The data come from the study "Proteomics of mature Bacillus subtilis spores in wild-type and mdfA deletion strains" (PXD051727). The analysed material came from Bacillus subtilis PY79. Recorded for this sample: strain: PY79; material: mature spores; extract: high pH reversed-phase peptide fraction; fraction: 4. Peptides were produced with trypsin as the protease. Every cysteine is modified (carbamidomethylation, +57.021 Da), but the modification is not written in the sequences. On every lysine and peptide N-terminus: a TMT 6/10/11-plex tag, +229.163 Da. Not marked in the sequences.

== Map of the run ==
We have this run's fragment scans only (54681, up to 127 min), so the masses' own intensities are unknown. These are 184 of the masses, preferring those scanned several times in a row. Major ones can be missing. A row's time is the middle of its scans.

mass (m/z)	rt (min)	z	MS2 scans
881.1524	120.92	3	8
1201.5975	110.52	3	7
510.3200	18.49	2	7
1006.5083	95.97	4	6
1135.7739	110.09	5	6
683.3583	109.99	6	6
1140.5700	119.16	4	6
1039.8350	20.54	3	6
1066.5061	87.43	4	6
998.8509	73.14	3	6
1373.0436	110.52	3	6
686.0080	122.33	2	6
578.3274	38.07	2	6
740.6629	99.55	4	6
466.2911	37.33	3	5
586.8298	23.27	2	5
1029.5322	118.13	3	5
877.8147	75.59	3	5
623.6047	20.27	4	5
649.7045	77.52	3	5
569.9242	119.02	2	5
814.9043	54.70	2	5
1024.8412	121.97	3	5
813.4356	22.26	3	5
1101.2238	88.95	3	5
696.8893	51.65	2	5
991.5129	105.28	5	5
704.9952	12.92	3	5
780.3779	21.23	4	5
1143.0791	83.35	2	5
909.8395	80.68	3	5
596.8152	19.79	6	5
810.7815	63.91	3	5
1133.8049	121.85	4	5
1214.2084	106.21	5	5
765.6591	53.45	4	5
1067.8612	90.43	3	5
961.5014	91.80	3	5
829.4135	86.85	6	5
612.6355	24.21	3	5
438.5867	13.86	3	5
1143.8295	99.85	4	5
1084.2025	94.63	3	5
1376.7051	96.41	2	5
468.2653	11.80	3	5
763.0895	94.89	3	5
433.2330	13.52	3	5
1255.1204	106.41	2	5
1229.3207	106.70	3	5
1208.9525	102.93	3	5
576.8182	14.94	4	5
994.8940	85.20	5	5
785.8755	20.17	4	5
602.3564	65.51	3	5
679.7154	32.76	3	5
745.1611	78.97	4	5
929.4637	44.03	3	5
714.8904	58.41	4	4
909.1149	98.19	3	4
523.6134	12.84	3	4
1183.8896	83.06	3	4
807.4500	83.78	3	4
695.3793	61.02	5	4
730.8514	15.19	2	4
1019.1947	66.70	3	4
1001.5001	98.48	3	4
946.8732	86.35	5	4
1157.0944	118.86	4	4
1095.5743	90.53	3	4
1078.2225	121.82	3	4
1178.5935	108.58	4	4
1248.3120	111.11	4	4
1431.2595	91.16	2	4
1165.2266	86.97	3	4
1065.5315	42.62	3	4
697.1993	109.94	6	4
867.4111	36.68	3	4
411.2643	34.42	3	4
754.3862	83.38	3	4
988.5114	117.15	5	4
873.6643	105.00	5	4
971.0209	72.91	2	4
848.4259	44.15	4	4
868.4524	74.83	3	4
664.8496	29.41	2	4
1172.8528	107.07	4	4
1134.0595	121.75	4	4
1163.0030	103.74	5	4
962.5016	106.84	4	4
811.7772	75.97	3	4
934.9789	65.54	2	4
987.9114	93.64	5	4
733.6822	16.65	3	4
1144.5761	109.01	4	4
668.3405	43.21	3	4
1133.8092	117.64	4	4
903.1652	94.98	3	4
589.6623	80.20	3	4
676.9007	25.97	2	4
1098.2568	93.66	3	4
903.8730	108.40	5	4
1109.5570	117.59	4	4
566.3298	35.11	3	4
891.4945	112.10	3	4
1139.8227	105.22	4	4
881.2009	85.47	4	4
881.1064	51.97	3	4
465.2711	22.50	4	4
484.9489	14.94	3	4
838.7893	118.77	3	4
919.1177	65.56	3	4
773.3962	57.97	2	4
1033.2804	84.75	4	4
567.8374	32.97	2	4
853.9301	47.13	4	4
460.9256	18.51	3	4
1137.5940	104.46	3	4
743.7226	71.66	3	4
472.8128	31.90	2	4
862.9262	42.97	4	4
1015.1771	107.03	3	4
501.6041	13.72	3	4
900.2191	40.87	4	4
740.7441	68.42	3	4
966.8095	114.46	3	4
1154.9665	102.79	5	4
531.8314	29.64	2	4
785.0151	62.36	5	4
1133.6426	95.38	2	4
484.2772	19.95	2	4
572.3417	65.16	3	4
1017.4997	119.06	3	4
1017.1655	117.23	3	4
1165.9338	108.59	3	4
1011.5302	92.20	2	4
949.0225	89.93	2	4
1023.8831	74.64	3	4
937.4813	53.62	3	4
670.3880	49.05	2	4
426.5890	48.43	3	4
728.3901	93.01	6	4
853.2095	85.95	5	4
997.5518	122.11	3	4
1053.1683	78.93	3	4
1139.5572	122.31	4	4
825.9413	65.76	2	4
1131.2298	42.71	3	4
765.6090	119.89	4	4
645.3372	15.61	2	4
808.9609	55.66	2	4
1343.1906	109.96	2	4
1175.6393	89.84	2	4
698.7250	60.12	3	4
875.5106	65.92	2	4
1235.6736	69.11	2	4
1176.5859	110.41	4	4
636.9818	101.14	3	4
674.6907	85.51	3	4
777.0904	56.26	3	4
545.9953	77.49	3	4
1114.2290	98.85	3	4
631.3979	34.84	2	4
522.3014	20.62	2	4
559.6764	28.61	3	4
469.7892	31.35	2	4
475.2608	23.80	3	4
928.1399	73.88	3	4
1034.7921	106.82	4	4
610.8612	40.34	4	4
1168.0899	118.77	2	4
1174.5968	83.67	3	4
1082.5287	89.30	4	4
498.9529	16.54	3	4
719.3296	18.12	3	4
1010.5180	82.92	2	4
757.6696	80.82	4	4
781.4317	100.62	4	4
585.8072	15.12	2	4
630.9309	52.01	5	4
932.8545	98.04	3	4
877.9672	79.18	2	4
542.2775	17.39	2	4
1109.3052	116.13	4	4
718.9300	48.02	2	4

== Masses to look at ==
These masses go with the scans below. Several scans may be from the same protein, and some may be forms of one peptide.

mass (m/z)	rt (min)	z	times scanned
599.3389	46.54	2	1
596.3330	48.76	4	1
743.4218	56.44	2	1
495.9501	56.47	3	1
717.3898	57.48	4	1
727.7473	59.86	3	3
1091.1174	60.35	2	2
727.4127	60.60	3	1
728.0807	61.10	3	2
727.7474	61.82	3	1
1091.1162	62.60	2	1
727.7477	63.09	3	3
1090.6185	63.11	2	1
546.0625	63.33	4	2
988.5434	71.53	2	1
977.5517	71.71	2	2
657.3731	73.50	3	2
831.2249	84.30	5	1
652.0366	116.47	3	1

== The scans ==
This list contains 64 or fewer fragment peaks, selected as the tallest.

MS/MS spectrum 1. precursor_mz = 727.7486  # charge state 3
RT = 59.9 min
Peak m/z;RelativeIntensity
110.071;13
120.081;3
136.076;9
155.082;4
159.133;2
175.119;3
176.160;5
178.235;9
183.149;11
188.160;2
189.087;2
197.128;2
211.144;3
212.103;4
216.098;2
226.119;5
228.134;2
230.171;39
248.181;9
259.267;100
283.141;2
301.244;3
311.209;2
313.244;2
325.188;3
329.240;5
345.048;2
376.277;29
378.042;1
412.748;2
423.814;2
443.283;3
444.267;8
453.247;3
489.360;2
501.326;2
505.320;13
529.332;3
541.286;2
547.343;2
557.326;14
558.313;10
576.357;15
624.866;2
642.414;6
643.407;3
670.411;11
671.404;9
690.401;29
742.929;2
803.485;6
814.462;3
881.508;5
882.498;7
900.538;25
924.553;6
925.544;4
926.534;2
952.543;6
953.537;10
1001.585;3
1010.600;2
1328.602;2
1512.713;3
Matched peaks: {"376.277": "y1+ +K", "505.320": "y2+ +E", "576.357": "y3+ +A", "690.401": "y4+ +N", "803.485": "y5+ +I", "900.538": "y6+ +P", "1001.585": "y7+ +T", "329.240": "b1+ +V", "443.283": "b2+ +N", "557.326": "b3+ +N", "670.411": "b4+ +I", "881.508": "b7+ +GPG", "952.543": "b8+ +A", "301.244": "a1+", "529.332": "a3+", "642.414": "a4+", "924.553": "a8+", "212.103": "int GPG", "226.119": "int PGA", "283.141": "int GPGA", "325.188": "int PIN", "230.171": "cleaved tag"}
Best match: VNNIGPGAIN(deam)TPINAEK [more likely than not, 75%]; or VNNIGPGAINTPINAEK selected as M+1 [less likely, 20%]
From: Glucose 1-dehydrogenase (gdh, P12310)

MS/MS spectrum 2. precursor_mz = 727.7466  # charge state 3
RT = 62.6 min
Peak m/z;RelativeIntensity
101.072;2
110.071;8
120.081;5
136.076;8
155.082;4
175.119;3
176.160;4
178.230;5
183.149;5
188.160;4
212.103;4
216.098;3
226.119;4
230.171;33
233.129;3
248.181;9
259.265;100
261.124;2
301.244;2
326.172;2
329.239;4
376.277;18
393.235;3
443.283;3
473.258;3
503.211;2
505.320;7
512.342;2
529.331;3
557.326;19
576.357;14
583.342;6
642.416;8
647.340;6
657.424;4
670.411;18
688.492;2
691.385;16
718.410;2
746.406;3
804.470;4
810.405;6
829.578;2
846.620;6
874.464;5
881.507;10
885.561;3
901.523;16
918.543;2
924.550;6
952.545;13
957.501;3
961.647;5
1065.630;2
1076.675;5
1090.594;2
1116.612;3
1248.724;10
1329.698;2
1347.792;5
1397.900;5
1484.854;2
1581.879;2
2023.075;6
Matched peaks: {"376.277": "y1+ +K", "505.320": "y2+ +E", "576.357": "y3+ +A", "691.385": "y4+ +N(deam)", "804.470": "y5+ +I", "901.523": "y6+ +P", "1116.612": "y8+ +NT", "329.239": "b1+ +V", "443.283": "b2+ +N", "557.326": "b3+ +N", "670.411": "b4+ +I", "881.507": "b7+ +GPG", "952.545": "b8+ +A", "1065.630": "b9+ +I", "301.244": "a1+", "529.331": "a3+", "642.416": "a4+", "924.550": "a8+", "212.103": "int GPG", "226.119": "int PGA", "326.172": "int PIN(deam)", "230.171": "cleaved tag"}
Best match: VNNIGPGAINTPIN(deam)AEK [almost certain, 99%]
From: Glucose 1-dehydrogenase (gdh, P12310)

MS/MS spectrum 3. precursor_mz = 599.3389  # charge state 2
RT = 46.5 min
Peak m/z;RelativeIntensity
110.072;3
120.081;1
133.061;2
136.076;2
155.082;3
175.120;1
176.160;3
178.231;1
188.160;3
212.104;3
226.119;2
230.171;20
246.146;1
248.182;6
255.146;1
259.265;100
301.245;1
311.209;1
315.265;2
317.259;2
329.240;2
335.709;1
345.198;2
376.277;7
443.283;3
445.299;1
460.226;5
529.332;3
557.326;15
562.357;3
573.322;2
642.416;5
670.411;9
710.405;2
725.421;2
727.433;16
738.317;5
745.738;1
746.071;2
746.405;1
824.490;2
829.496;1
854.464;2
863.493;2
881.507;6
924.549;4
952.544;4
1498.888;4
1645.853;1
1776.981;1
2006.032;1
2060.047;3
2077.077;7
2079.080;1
Compared with scan 2, the neutral mass is about 983.55 Da lighter. Shared peaks include scan 2's b1+, b2+, b3+, b4+, b7+ and b8+. Shifted by that mass: that scan's y8+ to 133.061 (y1+ here).
Matched peaks: {"133.061": "y1+ +N", "246.146": "y2+ +I", "329.240": "b1+ +V", "443.283": "b2+ +N", "557.326": "b3+ +N", "670.411": "b4+ +I", "727.433": "b5+ +G", "824.490": "b6+ +P", "881.507": "b7+ +G", "952.544": "b8+ +A", "710.405": "b5-NH3+", "863.493": "b7-H2O+", "301.245": "a1+", "529.332": "a3+", "642.416": "a4+", "924.549": "a8+", "212.104": "int GPG", "226.119": "int PGA", "230.171": "cleaved tag"}
Best match: VNNIGPGAIN [almost certain, 99%]
From: Glucose 1-dehydrogenase (gdh, P12310)

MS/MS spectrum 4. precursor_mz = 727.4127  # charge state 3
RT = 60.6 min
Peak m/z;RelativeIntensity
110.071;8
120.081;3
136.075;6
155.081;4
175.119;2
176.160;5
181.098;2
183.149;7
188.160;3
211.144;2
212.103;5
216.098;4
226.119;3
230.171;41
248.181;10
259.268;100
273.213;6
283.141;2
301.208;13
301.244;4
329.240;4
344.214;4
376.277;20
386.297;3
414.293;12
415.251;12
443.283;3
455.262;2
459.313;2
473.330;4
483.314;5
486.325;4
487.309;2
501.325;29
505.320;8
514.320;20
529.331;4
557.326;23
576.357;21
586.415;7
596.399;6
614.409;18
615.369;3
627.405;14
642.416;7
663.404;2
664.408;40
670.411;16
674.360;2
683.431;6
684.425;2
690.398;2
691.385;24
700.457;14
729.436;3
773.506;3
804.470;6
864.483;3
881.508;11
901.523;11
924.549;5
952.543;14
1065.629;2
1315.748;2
Against scan 2, this peptide measures about 1.00 Da lighter. Shared peaks include scan 2's b3+, b4+, b7+, b8+, b9+, y1+, y2+ and y3+. Moved by the same mass: scan 2's y4+ to 690.398.
Matched peaks: {"376.277": "y1+ +K", "505.320": "y2+ +E", "576.357": "y3+ +A", "690.398": "y4+ +N", "329.240": "b1+ +V", "443.283": "b2+ +N", "557.326": "b3+ +N", "670.411": "b4+ +I", "881.508": "b7+ +GPG", "952.543": "b8+ +A", "1065.629": "b9+ +I", "487.309": "y2-H2O+", "864.483": "b7-NH3+", "301.244": "a1+", "529.331": "a3+", "642.416": "a4+", "924.549": "a8+", "212.103": "int GPG", "226.119": "int PGA", "283.141": "int GPGA", "230.171": "cleaved tag"}
Best match: VNNIGPGAINTPINAEK [highly likely, 90%]
From: Glucose 1-dehydrogenase (gdh, P12310)

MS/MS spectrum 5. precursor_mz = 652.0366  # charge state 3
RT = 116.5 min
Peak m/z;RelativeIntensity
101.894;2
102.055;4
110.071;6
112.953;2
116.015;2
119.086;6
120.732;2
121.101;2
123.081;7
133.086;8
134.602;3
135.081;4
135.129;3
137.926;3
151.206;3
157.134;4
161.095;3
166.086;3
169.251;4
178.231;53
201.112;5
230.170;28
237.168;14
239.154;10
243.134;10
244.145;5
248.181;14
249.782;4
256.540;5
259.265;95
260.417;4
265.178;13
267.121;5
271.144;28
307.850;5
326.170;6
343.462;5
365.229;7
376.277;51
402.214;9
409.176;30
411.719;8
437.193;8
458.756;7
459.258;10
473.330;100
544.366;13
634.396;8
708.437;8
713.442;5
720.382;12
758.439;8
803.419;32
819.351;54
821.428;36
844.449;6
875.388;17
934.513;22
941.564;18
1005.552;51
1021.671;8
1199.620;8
Matched peaks: {"376.277": "y1+ +K", "473.330": "y2+ +P", "237.168": "y2++", "544.366": "y3+ +A", "720.382": "b4+", "821.428": "b5+ +T", "934.513": "b6+ +L", "1005.552": "b7+ +A", "803.419": "b5-H2O+", "102.055": "imm E", "230.170": "cleaved tag"}
Best match: LM(ox)TETLALEYAPK [almost certain, 99%]
From: Glucose 1-dehydrogenase (gdh, P12310)

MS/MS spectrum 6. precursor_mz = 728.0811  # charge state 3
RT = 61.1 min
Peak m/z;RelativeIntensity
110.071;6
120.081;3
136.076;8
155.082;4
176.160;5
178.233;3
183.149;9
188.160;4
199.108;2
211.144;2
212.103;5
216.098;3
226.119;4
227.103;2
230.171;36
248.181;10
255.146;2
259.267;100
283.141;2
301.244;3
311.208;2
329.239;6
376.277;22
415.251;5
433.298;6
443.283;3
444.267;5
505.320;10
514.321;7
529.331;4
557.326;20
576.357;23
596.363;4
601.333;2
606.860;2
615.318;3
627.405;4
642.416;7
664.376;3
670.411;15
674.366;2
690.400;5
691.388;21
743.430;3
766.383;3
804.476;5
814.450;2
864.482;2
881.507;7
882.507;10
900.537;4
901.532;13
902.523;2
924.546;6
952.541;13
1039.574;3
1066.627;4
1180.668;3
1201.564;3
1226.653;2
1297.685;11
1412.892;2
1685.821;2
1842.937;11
Matched peaks: {"376.277": "y1+ +K", "505.320": "y2+ +E", "576.357": "y3+ +A", "691.388": "y4+ +N(deam)", "804.476": "y5+ +I", "329.239": "b1+ +V", "443.283": "b2+ +N", "557.326": "b3+ +N", "670.411": "b4+ +I", "881.507": "b7+ +GPG", "952.541": "b8+ +A", "864.482": "b7-NH3+", "301.244": "a1+", "529.331": "a3+", "642.416": "a4+", "924.546": "a8+", "212.103": "int GPG", "226.119": "int PGA", "283.141": "int GPGA", "230.171": "cleaved tag", "882.507": "b7+ isotope"}
Best match: VNNIGPGAINTPIN(deam)AEK selected as M+1 [more likely than not, 75%]; or VNNIGPGAIN(deam)TPINAEK selected as M+1 [less likely, 10%]; or VNNIGPGAIN(deam)TPIN(deam)AEK [less likely, 5%]
From: Glucose 1-dehydrogenase (gdh, P12310)

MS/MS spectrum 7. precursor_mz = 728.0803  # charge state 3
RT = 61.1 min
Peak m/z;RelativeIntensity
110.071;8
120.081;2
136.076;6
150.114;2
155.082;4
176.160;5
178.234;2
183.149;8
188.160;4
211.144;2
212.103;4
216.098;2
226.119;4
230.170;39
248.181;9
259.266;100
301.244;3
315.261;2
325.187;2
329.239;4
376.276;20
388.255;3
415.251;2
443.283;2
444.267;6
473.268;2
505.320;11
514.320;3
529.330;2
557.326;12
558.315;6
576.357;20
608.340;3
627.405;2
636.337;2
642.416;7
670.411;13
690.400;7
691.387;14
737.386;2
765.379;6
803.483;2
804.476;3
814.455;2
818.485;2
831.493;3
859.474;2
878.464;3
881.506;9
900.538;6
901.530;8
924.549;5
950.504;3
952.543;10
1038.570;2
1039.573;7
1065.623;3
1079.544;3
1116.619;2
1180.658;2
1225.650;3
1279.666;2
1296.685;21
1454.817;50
Matched peaks: {"376.276": "y1+ +K", "505.320": "y2+ +E", "576.357": "y3+ +A", "690.400": "y4+ +N", "803.483": "y5+ +I", "900.538": "y6+ +P", "1116.619": "y8+ +N(deam)T", "1454.817": "y12+", "329.239": "b1+ +V", "443.283": "b2+ +N", "557.326": "b3+ +N", "670.411": "b4+ +I", "881.506": "b7+ +GPG", "952.543": "b8+ +A", "1065.623": "b9+ +I", "1180.658": "b10+ +N(deam)", "301.244": "a1+", "529.330": "a3+", "642.416": "a4+", "924.549": "a8+", "212.103": "int GPG", "226.119": "int PGA", "325.187": "int PIN", "230.170": "cleaved tag"}
Best match: VNNIGPGAIN(deam)TPINAEK selected as M+1 [highly likely, 90%]
From: Glucose 1-dehydrogenase (gdh, P12310)

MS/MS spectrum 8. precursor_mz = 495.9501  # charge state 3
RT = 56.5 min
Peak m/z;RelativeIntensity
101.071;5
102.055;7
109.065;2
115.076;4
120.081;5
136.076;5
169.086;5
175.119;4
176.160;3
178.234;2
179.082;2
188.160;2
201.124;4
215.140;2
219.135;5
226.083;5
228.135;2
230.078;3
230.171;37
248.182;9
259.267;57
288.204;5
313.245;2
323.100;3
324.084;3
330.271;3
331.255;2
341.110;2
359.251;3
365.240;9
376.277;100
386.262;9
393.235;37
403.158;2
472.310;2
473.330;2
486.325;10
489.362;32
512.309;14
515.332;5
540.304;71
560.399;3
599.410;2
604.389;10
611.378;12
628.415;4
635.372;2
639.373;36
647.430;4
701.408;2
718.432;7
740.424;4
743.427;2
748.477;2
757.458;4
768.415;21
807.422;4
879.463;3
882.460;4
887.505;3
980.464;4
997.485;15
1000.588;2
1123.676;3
Matched peaks: {"376.277": "y1+ +K", "489.362": "y2+ +I", "604.389": "y3+ +D", "718.432": "y4+ +N", "393.235": "b1+ +Y", "540.304": "b2+ +F", "639.373": "b3+ +V", "768.415": "b4+ +E", "882.460": "b5+ +N", "997.485": "b6+ +D", "359.251": "y1-NH3+", "701.408": "y4-NH3+", "980.464": "b6-NH3+", "365.240": "a1+", "512.309": "a2+", "611.378": "a3+", "740.424": "a4+", "743.427": "precursor++", "230.078": "int ND", "102.055": "imm E", "120.081": "imm F", "136.076": "imm Y", "230.171": "cleaved tag"}
Best match: YFVENDIK [almost certain, 99%]
From: Glucose 1-dehydrogenase (gdh, P12310)

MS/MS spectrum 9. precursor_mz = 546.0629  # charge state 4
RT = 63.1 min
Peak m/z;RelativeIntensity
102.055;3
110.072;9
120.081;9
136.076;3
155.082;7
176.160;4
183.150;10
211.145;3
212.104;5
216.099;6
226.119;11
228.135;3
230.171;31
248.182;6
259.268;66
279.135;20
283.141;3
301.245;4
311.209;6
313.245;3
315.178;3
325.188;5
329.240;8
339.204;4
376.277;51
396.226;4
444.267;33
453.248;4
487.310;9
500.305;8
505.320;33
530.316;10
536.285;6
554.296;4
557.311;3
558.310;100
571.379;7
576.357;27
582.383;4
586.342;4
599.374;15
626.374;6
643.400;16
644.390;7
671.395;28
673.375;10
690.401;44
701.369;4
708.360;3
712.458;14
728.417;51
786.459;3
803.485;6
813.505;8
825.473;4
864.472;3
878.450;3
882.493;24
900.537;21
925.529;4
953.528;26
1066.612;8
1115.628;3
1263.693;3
The same neutral mass as scan 2, in a different charge state and at about the same time. A modification may sit on another residue here, which would move the fragments between the two sites. Shared peaks include that scan's b1+, y1+, y2+ and y3+.
Matched peaks: {"376.277": "y1+ +K", "505.320": "y2+ +E", "576.357": "y3+ +A", "690.401": "y4+ +N", "803.485": "y5+ +I", "900.537": "y6+ +P", "1115.628": "y8+ +NT", "329.240": "b1+ +V", "444.267": "b2+ +N(deam)", "558.310": "b3+ +N", "671.395": "b4+ +I", "728.417": "b5+ +G", "825.473": "b6+ +P", "882.493": "b7+ +G", "953.528": "b8+ +A", "1066.612": "b9+ +I", "487.310": "y2-H2O+", "673.375": "y4-NH3+", "786.459": "y5-NH3+", "1263.693": "b11-H2O+", "301.245": "a1+", "530.316": "a3+", "643.400": "a4+", "925.529": "a8+", "155.082": "int GP", "183.150": "int PI-CO", "211.145": "int PI", "212.104": "int GPG", "216.099": "int NT", "226.119": "int PGA", "228.135": "int NI", "283.141": "int GPGA", "325.188": "int PIN", "339.204": "int PGAI", "396.226": "int PINA", "453.248": "int PGAIN", "554.296": "int PGAINT", "102.055": "imm E", "230.171": "cleaved tag"}
Best match: VN(deam)NIGPGAINTPINAEK [highly likely, 95%]
From: Glucose 1-dehydrogenase (gdh, P12310)

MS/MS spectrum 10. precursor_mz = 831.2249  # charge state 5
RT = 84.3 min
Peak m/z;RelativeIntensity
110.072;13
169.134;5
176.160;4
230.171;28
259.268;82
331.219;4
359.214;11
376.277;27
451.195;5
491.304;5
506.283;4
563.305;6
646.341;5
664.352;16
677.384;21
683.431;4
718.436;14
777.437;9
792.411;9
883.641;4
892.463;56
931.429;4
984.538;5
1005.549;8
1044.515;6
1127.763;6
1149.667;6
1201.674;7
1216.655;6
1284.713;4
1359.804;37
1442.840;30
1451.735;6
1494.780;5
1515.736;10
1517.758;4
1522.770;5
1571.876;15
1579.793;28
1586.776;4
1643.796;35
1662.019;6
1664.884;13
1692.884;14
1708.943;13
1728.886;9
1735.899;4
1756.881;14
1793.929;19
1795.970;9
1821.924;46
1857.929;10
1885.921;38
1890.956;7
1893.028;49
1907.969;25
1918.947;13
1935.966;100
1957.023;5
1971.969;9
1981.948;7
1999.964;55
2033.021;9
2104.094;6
Matched peaks: nothing assigned
Best match: no confident match

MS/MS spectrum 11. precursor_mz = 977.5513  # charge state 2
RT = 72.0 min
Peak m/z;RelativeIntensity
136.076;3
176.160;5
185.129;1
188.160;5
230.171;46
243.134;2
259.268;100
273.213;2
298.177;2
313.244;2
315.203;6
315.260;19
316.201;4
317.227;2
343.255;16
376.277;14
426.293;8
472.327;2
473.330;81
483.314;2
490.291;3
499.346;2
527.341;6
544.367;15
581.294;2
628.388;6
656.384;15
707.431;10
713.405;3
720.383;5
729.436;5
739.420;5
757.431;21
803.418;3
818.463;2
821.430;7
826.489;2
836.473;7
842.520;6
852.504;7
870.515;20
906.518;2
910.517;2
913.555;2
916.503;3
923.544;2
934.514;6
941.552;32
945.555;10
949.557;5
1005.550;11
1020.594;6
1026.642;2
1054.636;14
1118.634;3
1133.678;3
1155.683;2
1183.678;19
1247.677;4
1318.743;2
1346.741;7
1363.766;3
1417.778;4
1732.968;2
Same neutral mass as scan 5, at another charge, but 45 min earlier. Shared peaks include scan 5's b4+, b5+, b6+, b7+, y1+, y2+ and y3+.
Matched peaks: {"376.277": "y1+ +K", "473.330": "y2+ +P", "544.367": "y3+ +A", "707.431": "y4+ +Y", "836.473": "y5+ +E", "949.557": "y6+ +L", "1020.594": "y7+ +A", "1133.678": "y8+ +L", "1363.766": "y10+ +ET", "343.255": "b1+ +L", "490.291": "b2+ +M(ox)", "720.383": "b4+ +TE", "821.430": "b5+ +T", "934.514": "b6+ +L", "1005.550": "b7+ +A", "1118.634": "b8+ +L", "1247.677": "b9+ +E", "527.341": "y3-NH3+", "818.463": "y5-H2O+", "1346.741": "y10-NH3+", "426.293": "b2-CH4SO+", "656.384": "b4-CH4SO+", "757.431": "b5-CH4SO+", "803.418": "b5-H2O+", "870.515": "b6-CH4SO+", "916.503": "b6-H2O+", "941.552": "b7-CH4SO+", "1054.636": "b8-CH4SO+", "1183.678": "b9-CH4SO+", "1417.778": "b11-CH4SO+", "315.260": "a1+", "906.518": "a6+", "945.555": "precursor-CH4SO++", "136.076": "imm Y", "230.171": "cleaved tag"}
Best match: LM(ox)TETLALEYAPK [almost certain, 99%]
From: Glucose 1-dehydrogenase (gdh, P12310)

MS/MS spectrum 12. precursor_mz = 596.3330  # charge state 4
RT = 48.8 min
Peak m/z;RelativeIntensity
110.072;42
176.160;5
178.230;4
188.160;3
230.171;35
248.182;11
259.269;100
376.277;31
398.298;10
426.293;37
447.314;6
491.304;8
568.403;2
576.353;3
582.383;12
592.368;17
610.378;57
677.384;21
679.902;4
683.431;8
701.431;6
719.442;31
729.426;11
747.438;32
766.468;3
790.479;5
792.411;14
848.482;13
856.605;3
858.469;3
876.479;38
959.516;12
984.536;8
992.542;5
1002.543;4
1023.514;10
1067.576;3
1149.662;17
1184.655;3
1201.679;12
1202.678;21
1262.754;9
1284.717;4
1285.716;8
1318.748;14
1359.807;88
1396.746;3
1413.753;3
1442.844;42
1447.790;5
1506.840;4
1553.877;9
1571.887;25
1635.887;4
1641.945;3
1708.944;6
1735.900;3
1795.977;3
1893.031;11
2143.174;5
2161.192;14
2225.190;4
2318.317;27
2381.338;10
Matched peaks: {"376.277": "y1+ +K", "491.304": "y2+ +D", "677.384": "y3+ +W", "792.411": "y4+ +D", "1149.662": "y5+ +K", "1262.754": "y6+ +L", "1359.807": "y7+ +P", "1506.840": "y8+ +M(ox)", "1635.887": "y9+ +E", "426.293": "b2+ +PV", "610.378": "b4+ +PS", "747.438": "b5+ +H", "876.479": "b6+ +E", "1023.514": "b7+ +M(ox)", "1442.844": "y8-CH4SO+", "1571.887": "y9-CH4SO+", "1708.944": "y10-CH4SO+", "1795.977": "y11-CH4SO+", "1893.031": "y12-CH4SO+", "592.368": "b4-H2O+", "729.426": "b5-H2O+", "858.469": "b6-H2O+", "959.516": "b7-CH4SO+", "1641.945": "b11-CH4SO+", "398.298": "a2+", "582.383": "a4+", "719.442": "a5+", "848.482": "a6+", "568.403": "int PLK", "683.431": "int PLKD", "984.536": "int PLKDWD", "110.072": "imm H", "230.171": "cleaved tag"}
Best match: PVPSHEM(ox)PLKDWDK [almost certain, 99%]
From: Glucose 1-dehydrogenase (gdh, P12310)

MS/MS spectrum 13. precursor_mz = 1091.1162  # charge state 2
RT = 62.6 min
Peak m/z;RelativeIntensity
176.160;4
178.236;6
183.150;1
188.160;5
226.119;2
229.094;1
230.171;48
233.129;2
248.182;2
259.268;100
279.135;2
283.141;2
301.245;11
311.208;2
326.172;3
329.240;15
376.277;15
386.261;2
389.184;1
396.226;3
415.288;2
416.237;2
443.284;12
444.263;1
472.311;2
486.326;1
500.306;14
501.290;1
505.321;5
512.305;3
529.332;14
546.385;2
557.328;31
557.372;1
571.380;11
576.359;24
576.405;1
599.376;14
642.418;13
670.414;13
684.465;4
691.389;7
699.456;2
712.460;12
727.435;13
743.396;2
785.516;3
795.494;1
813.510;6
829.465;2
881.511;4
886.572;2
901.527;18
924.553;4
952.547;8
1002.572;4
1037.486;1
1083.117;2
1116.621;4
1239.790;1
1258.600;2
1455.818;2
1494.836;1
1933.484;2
The same neutral mass as scan 2, in a different charge state and at about the same time. The peaks in common include that scan's b7+, b8+, y1+, y2+, y3+, y4+, y6+ and y8+.
Matched peaks: {"376.277": "y1+ +K", "505.321": "y2+ +E", "576.359": "y3+ +A", "691.389": "y4+ +N(deam)", "901.527": "y6+ +PI", "1002.572": "y7+ +T", "1116.621": "y8+ +N", "329.240": "b1+ +V", "443.284": "b2+ +N", "557.328": "b3+ +N", "670.414": "b4+ +I", "727.435": "b5+ +G", "881.511": "b7+ +PG", "952.547": "b8+ +A", "301.245": "a1+", "415.288": "a2+", "529.332": "a3+", "642.418": "a4+", "924.553": "a8+", "226.119": "int PGA", "229.094": "int NN", "283.141": "int GPGA", "326.172": "int PIN(deam)", "230.171": "cleaved tag"}
Best match: VNNIGPGAINTPIN(deam)AEK [almost certain, 99%]
From: Glucose 1-dehydrogenase (gdh, P12310)

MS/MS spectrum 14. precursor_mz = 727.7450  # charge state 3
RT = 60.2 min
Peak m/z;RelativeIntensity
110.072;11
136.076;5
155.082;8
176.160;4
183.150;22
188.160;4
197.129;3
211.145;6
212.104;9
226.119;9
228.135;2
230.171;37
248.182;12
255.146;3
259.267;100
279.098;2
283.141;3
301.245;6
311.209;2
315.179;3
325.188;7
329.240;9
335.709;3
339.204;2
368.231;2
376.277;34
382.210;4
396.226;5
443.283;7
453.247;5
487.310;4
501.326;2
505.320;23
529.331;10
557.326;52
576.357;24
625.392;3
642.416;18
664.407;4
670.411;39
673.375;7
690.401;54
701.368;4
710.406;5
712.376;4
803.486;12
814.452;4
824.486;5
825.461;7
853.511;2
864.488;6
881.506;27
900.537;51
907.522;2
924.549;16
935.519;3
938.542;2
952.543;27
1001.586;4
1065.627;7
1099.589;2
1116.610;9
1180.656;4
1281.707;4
The same neutral mass as scan 13, at another charge, but 2 min earlier. A modification may sit on another residue here, which would move the fragments between the two sites. Shared peaks include scan 13's b3+, b4+, b7+, b8+, y1+, y2+, y3+ and y8+.
Matched peaks: {"376.277": "y1+ +K", "505.320": "y2+ +E", "576.357": "y3+ +A", "690.401": "y4+ +N", "803.486": "y5+ +I", "900.537": "y6+ +P", "1001.586": "y7+ +T", "1116.610": "y8+ +N(deam)", "329.240": "b1+ +V", "443.283": "b2+ +N", "557.326": "b3+ +N", "670.411": "b4+ +I", "824.486": "b6+ +GP", "881.506": "b7+ +G", "952.543": "b8+ +A", "1065.627": "b9+ +I", "1180.656": "b10+ +N(deam)", "1281.707": "b11+ +T", "487.310": "y2-H2O+", "673.375": "y4-NH3+", "1099.589": "y8-NH3+", "710.406": "b5-NH3+", "864.488": "b7-NH3+", "935.519": "b8-NH3+", "301.245": "a1+", "529.331": "a3+", "642.416": "a4+", "853.511": "a7+", "924.549": "a8+", "155.082": "int GP", "183.150": "int PI-CO", "211.145": "int PI", "212.104": "int GPG", "226.119": "int PGA", "228.135": "int NI", "283.141": "int GPGA", "325.188": "int PIN", "339.204": "int PGAI", "382.210": "int NIGP", "396.226": "int PINA", "230.171": "cleaved tag"}
Best match: VNNIGPGAIN(deam)TPINAEK [almost certain, 99%]
From: Glucose 1-dehydrogenase (gdh, P12310)

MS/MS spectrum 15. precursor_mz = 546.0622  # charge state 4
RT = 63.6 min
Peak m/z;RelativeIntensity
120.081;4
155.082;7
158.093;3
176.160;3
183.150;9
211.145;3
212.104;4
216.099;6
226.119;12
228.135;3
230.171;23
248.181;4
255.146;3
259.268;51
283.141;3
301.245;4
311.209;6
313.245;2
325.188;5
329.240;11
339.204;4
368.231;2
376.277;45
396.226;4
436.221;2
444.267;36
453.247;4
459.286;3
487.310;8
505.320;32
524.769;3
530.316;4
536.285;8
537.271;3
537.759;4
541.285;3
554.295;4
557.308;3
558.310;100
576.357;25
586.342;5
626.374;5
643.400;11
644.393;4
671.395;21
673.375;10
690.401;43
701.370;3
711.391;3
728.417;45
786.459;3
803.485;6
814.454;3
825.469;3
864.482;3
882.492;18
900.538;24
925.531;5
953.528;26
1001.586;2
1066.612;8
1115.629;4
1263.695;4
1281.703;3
Same neutral mass as scan 2, at another charge. A modification may sit on another residue here, which would move the fragments between the two sites. The peaks in common include that scan's b1+, y1+, y2+ and y3+.
Matched peaks: {"376.277": "y1+ +K", "505.320": "y2+ +E", "576.357": "y3+ +A", "690.401": "y4+ +N", "803.485": "y5+ +I", "900.538": "y6+ +P", "1001.586": "y7+ +T", "1115.629": "y8+ +N", "329.240": "b1+ +V", "444.267": "b2+ +N(deam)", "558.310": "b3+ +N", "671.395": "b4+ +I", "728.417": "b5+ +G", "825.469": "b6+ +P", "882.492": "b7+ +G", "953.528": "b8+ +A", "1066.612": "b9+ +I", "1281.703": "b11+ +NT", "487.310": "y2-H2O+", "673.375": "y4-NH3+", "786.459": "y5-NH3+", "541.285": "b3-NH3+", "711.391": "b5-NH3+", "864.482": "b7-H2O+", "1263.695": "b11-H2O+", "301.245": "a1+", "530.316": "a3+", "643.400": "a4+", "925.531": "a8+", "155.082": "int GP", "183.150": "int PI-CO", "211.145": "int PI", "212.104": "int GPG", "216.099": "int NT", "226.119": "int PGA", "228.135": "int NI", "283.141": "int GPGA", "325.188": "int PIN", "339.204": "int PGAI", "396.226": "int PINA", "453.247": "int PGAIN", "554.295": "int PGAINT", "230.171": "cleaved tag"}
Best match: VN(deam)NIGPGAINTPINAEK [highly likely, 95%]
From: Glucose 1-dehydrogenase (gdh, P12310)

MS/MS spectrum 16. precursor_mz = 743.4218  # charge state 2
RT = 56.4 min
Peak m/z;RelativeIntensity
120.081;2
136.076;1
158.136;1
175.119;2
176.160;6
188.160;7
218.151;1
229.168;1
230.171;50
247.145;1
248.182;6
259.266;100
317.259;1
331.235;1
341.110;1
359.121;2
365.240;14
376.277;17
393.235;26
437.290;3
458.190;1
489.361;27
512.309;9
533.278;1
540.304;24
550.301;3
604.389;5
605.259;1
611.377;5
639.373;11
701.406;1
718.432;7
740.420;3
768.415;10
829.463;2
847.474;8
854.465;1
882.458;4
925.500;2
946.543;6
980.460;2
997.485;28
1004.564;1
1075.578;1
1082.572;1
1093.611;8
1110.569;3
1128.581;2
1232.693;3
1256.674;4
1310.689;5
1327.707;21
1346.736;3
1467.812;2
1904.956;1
The same neutral mass as scan 8, in a different charge state and at about the same time. Shared peaks include that scan's b3+, b4+, b5+, b6+, y1+, y2+, y3+ and y4+.
Matched peaks: {"376.277": "y1+ +K", "489.361": "y2+ +I", "604.389": "y3+ +D", "718.432": "y4+ +N", "847.474": "y5+ +E", "946.543": "y6+ +V", "1093.611": "y7+ +F", "393.235": "b1+ +Y", "540.304": "b2+ +F", "639.373": "b3+ +V", "768.415": "b4+ +E", "882.458": "b5+ +N", "997.485": "b6+ +D", "1110.569": "b7+ +I", "701.406": "y4-NH3+", "829.463": "y5-H2O+", "980.460": "b6-NH3+", "365.240": "a1+", "512.309": "a2+", "611.377": "a3+", "740.420": "a4+", "854.465": "a5+", "1082.572": "a7+", "247.145": "int FV", "341.110": "int END-H2O", "359.121": "int END", "458.190": "int VEND", "120.081": "imm F", "136.076": "imm Y", "230.171": "cleaved tag"}
Best match: YFVENDIK [almost certain, 99%]
From: Glucose 1-dehydrogenase (gdh, P12310)

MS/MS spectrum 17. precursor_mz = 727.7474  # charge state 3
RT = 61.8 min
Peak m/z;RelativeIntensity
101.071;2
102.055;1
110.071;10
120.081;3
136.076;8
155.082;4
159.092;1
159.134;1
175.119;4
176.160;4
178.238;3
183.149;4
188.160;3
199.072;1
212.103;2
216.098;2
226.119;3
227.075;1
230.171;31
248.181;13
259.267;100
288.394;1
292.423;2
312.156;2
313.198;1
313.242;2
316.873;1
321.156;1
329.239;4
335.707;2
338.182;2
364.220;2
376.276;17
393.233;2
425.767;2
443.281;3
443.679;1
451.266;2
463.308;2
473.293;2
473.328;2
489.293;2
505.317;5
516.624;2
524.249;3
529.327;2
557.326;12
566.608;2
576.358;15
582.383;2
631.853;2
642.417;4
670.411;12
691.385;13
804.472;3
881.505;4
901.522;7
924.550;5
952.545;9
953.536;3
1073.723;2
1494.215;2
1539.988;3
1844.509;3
Same neutral mass as scan 15, in a different charge state, but 2 min earlier. A modification may sit on another residue here, which would move the fragments between the two sites. Shared peaks include scan 15's b1+, y1+, y2+ and y3+.
Matched peaks: {"376.276": "y1+ +K", "505.317": "y2+ +E", "576.358": "y3+ +A", "691.385": "y4+ +N(deam)", "804.472": "y5+ +I", "901.522": "y6+ +P", "451.266": "y6++", "329.239": "b1+ +V", "443.281": "b2+ +N", "557.326": "b3+ +N", "670.411": "b4+ +I", "881.505": "b7+ +GPG", "952.545": "b8+ +A", "529.327": "a3+", "642.417": "a4+", "924.550": "a8+", "212.103": "int GPG", "226.119": "int PGA", "102.055": "imm E", "230.171": "cleaved tag"}
Best match: VNNIGPGAINTPIN(deam)AEK [almost certain, 99%]
From: Glucose 1-dehydrogenase (gdh, P12310)

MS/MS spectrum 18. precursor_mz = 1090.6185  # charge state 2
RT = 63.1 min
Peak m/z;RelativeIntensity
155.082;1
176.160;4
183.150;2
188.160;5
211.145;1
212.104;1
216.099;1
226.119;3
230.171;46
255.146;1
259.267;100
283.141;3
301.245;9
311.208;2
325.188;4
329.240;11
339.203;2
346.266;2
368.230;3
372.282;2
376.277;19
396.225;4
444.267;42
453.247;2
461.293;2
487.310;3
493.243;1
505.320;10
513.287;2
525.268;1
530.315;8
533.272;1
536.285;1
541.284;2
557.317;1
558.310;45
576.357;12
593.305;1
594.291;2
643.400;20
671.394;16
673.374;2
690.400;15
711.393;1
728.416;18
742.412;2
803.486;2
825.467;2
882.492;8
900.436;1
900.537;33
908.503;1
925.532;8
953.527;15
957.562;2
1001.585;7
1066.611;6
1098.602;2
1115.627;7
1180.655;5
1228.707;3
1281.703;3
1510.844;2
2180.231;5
The same neutral mass as scan 4, at another charge, but 3 min later. Shared peaks include scan 4's b1+, y1+, y2+, y3+ and y4+.
Matched peaks: {"376.277": "y1+ +K", "505.320": "y2+ +E", "576.357": "y3+ +A", "690.400": "y4+ +N", "803.486": "y5+ +I", "900.537": "y6+ +P", "1001.585": "y7+ +T", "1115.627": "y8+ +N", "1228.707": "y9+ +I", "1510.844": "y13+", "329.240": "b1+ +V", "487.310": "y2-H2O+", "673.374": "y4-NH3+", "1098.602": "y8-NH3+", "301.245": "a1+", "212.104": "int GPG", "226.119": "int PGA", "283.141": "int GPGA", "325.188": "int PIN", "339.203": "int PGAI", "396.225": "int PINA", "453.247": "int PGAIN", "525.268": "int PINAE", "230.171": "cleaved tag"}
Best match: VNNIGPGAINTPINAEK [highly likely, 90%]
From: Glucose 1-dehydrogenase (gdh, P12310)

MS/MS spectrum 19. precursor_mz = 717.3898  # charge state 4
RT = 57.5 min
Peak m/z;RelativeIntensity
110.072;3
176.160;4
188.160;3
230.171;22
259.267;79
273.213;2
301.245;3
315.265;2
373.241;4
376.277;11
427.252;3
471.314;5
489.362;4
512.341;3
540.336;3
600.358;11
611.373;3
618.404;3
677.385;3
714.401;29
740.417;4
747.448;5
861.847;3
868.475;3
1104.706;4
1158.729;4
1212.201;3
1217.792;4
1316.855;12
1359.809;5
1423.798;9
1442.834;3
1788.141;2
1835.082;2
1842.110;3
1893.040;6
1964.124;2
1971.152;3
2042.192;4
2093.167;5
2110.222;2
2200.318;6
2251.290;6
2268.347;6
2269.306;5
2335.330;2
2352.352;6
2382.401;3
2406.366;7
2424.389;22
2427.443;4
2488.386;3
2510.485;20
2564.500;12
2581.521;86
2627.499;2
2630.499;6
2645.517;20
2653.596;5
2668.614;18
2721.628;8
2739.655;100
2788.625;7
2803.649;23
Compared with scan 12, this peptide measures about 484.23 Da heavier. The peaks in common include scan 12's y1+, y3+ and y7+.
Matched peaks: {"376.277": "y1+ +K", "677.385": "y3+ +WD", "1359.809": "y7+", "471.314": "b3+ +AGL", "600.358": "b4+ +E", "714.401": "b5+ +N", "1893.040": "y12-CH4SO+", "273.213": "a1+", "110.072": "imm H", "230.171": "cleaved tag"}
Best match: AGLENPVPSHEM(ox)PLKDWDK [more likely than not, 80%]; or anything else [less likely, 20%]
From: Glucose 1-dehydrogenase (gdh, P12310), if the peptide is right

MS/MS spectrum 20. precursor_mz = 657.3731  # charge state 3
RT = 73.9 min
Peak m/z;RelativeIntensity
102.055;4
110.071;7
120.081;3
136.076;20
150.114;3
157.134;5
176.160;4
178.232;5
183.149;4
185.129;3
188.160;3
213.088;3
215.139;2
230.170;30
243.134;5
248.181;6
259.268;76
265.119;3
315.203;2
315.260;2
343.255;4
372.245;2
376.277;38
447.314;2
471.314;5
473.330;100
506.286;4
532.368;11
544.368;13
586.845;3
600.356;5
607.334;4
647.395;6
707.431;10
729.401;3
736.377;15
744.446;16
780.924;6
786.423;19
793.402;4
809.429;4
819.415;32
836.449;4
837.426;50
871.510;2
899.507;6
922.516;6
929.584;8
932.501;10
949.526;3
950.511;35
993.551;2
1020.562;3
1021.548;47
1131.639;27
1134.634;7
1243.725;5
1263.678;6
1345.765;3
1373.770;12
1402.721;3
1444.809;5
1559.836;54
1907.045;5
Relative to scan 11, this peptide measures about 16.01 Da heavier. Recurring here: scan 11's b1+, y1+, y2+, y3+ and y4+. Moved by the same mass: scan 11's b4+ to 736.377, b5+ to 837.426, b6+ to 950.511, b7+ to 1021.548, b8+ to 1134.634.
Matched peaks: {"376.277": "y1+ +K", "473.330": "y2+ +P", "544.368": "y3+ +A", "707.431": "y4+ +Y", "343.255": "b1+ +L", "506.286": "b2+ +M(diox)", "607.334": "b3+ +T", "736.377": "b4+ +E", "837.426": "b5+ +T", "950.511": "b6+ +L", "1021.548": "b7+ +A", "1134.634": "b8+ +L", "1263.678": "b9+ +E", "1345.765": "y10-H2O+", "819.415": "b5-H2O+", "932.501": "b6-H2O+", "315.260": "a1+", "809.429": "a5+", "922.516": "a6+", "993.551": "a7+", "157.134": "int LA-CO", "185.129": "int LA", "215.139": "int TL", "243.134": "int LE", "102.055": "imm E", "136.076": "imm Y", "230.170": "cleaved tag"}
Best match: LM(diox)TETLALEYAPK [highly likely, 90%]
From: Glucose 1-dehydrogenase (gdh, P12310)

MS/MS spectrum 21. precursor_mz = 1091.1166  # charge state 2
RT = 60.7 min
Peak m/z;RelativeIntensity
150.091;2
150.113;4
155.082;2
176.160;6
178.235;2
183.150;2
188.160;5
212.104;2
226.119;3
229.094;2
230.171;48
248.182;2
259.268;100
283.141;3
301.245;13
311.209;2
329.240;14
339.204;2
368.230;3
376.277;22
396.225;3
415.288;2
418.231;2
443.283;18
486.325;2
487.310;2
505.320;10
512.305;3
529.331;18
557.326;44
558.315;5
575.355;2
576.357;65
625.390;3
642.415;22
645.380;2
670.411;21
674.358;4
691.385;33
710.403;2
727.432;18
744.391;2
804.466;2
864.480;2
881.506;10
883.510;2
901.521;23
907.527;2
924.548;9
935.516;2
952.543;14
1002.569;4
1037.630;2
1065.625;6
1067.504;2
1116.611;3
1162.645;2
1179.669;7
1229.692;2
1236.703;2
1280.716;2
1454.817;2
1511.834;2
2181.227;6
Same neutral mass as scan 2, at another charge, but 2 min earlier. Shared peaks include that scan's b9+, y1+, y2+, y3+, y4+, y5+, y6+ and y8+.
Matched peaks: {"376.277": "y1+ +K", "505.320": "y2+ +E", "576.357": "y3+ +A", "691.385": "y4+ +N(deam)", "804.466": "y5+ +I", "901.521": "y6+ +P", "1002.569": "y7+ +T", "1116.611": "y8+ +N", "1229.692": "y9+ +I", "1454.817": "y12+ +PGA", "1511.834": "y13+ +G", "329.240": "b1+ +V", "443.283": "b2+ +N", "557.326": "b3+ +N", "670.411": "b4+ +I", "727.432": "b5+ +G", "881.506": "b7+ +PG", "952.543": "b8+ +A", "1065.625": "b9+ +I", "1179.669": "b10+ +N", "1280.716": "b11+ +T", "487.310": "y2-H2O+", "674.358": "y4-NH3+", "883.510": "y6-H2O+", "710.403": "b5-NH3+", "864.480": "b7-NH3+", "935.516": "b8-NH3+", "1162.645": "b10-NH3+", "301.245": "a1+", "415.288": "a2+", "529.331": "a3+", "642.415": "a4+", "924.548": "a8+", "1037.630": "a9+", "2181.227": "precursor+", "155.082": "int GP", "212.104": "int GPG", "226.119": "int PGA", "229.094": "int NN", "283.141": "int GPGA", "339.204": "int PGAI", "230.171": "cleaved tag"}
Best match: VNNIGPGAINTPIN(deam)AEK [almost certain, 99%]
From: Glucose 1-dehydrogenase (gdh, P12310)

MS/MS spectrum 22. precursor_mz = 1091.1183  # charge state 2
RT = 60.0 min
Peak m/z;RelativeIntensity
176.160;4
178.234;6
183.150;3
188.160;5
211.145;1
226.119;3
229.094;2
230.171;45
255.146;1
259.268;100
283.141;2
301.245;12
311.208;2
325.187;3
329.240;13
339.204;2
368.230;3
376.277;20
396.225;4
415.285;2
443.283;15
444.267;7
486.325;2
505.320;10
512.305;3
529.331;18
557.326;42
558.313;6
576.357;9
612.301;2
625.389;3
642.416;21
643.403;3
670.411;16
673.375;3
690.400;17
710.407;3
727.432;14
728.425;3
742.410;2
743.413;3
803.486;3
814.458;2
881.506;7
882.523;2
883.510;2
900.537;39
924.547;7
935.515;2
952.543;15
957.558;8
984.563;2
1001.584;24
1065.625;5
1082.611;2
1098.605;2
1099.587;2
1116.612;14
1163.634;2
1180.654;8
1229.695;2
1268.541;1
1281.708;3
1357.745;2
Same neutral mass as scan 9, in a different charge state, but 3 min earlier. A modification may sit on another residue here, which would move the fragments between the two sites. Recurring here: that scan's b1+, y1+, y2+, y3+, y4+, y5+ and y6+.
Matched peaks: {"376.277": "y1+ +K", "505.320": "y2+ +E", "576.357": "y3+ +A", "690.400": "y4+ +N", "803.486": "y5+ +I", "900.537": "y6+ +P", "1001.584": "y7+ +T", "1116.612": "y8+ +N(deam)", "1229.695": "y9+ +I", "1357.745": "y11+ +GA", "329.240": "b1+ +V", "443.283": "b2+ +N", "557.326": "b3+ +N", "670.411": "b4+ +I", "727.432": "b5+ +G", "881.506": "b7+ +PG", "952.543": "b8+ +A", "1065.625": "b9+ +I", "1180.654": "b10+ +N(deam)", "1281.708": "b11+ +T", "673.375": "y4-NH3+", "882.523": "y6-H2O+", "883.510": "y6-NH3+", "984.563": "y7-NH3+", "1098.605": "y8-H2O+", "1099.587": "y8-NH3+", "710.407": "b5-NH3+", "935.515": "b8-NH3+", "1163.634": "b10-NH3+", "301.245": "a1+", "415.285": "a2+", "529.331": "a3+", "642.416": "a4+", "924.547": "a8+", "1082.611": "precursor-NH3++", "183.150": "int PI-CO", "211.145": "int PI", "226.119": "int PGA", "229.094": "int NN", "283.141": "int GPGA", "325.187": "int PIN", "339.204": "int PGAI", "396.225": "int PINA", "230.171": "cleaved tag"}
Best match: VNNIGPGAIN(deam)TPINAEK [almost certain, 99%]
From: Glucose 1-dehydrogenase (gdh, P12310)

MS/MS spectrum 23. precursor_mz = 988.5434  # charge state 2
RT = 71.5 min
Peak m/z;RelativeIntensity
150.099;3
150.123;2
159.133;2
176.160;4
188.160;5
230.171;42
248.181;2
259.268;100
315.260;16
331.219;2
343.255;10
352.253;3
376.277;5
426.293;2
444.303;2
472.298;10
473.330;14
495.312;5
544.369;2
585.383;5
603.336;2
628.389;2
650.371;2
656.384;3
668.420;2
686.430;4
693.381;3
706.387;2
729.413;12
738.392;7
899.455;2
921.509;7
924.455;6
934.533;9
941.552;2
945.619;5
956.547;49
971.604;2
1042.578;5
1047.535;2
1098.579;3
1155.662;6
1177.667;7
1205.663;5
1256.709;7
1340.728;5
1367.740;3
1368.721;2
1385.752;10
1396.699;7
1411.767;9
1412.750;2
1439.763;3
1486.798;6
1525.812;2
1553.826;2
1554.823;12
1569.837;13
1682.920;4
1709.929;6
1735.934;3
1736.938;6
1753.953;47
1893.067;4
Compared with scan 11, this peptide measures about 21.98 Da heavier. Recurring here: scan 11's b1+, y1+, y2+ and y3+. Shifted by that mass: that scan's y7+ to 1042.578, y8+ to 1155.662, y10+ to 1385.752.
Matched peaks: {"376.277": "y1+ +K", "473.330": "y2+ +P", "544.369": "y3+ +A", "1042.578": "y7+", "1155.662": "y8+ +L", "1256.709": "y9+ +T", "1385.752": "y10+ +E", "693.381": "y10++", "1486.798": "y11+ +T", "343.255": "b1+ +L", "1367.740": "y10-H2O+", "1368.721": "y10-NH3+", "1569.837": "y12-CH4SO+", "426.293": "b2-CH4SO+", "656.384": "b4-CH4SO+", "941.552": "b7-CH4SO+", "1205.663": "b9-CH4SO+", "1439.763": "b11-CH4SO+", "315.260": "a1+", "956.547": "precursor-CH4SO++", "230.171": "cleaved tag"}
Best match: LM(ox)TETLALEYAPK plus a sodium ion in place of a proton (+21.982 Da), site not determined [highly likely, 90%]
From: Glucose 1-dehydrogenase (gdh, P12310)

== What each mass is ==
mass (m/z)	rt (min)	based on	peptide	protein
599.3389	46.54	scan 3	VNNIGPGAIN	gdh
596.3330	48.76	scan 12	PVPSHEM(ox)PLKDWDK	gdh
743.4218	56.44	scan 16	YFVENDIK	gdh
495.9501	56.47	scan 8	YFVENDIK	gdh
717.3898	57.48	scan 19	AGLENPVPSHEM(ox)PLKDWDK (uncertain)	gdh, if the peptide is right
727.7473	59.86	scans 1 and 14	VNNIGPGAIN(deam)TPINAEK	gdh
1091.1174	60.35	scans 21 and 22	VNNIGPGAIN(deam)TPINAEK	gdh
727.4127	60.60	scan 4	VNNIGPGAINTPINAEK	gdh
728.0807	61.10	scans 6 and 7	VNNIGPGAIN(deam)TPINAEK selected as M+1	gdh
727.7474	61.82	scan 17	VNNIGPGAINTPIN(deam)AEK	gdh
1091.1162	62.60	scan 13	VNNIGPGAINTPIN(deam)AEK	gdh
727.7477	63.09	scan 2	VNNIGPGAINTPIN(deam)AEK	gdh
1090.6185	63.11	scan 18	VNNIGPGAINTPINAEK	gdh
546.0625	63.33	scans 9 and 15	VN(deam)NIGPGAINTPINAEK	gdh
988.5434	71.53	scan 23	LM(ox)TETLALEYAPK with a sodium ion in place of a proton (+21.982 Da) (unlocalised)	gdh
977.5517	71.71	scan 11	LM(ox)TETLALEYAPK	gdh
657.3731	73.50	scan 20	LM(diox)TETLALEYAPK	gdh
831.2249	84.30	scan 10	unknown	-
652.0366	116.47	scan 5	LM(ox)TETLALEYAPK	gdh

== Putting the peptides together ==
- Scans 1, 2, 3, 4, 5, 6, 7, 8, 9, 11, 12, 13, 14, 15, 16, 17, 18, 20, 21, 22 and 23: 5 peptides of Glucose 1-dehydrogenase (gdh, P12310). These scans cover residues 98-111, 130-137, 167-179 and 183-199 of its 261 residues. Scan 19 may belong here too.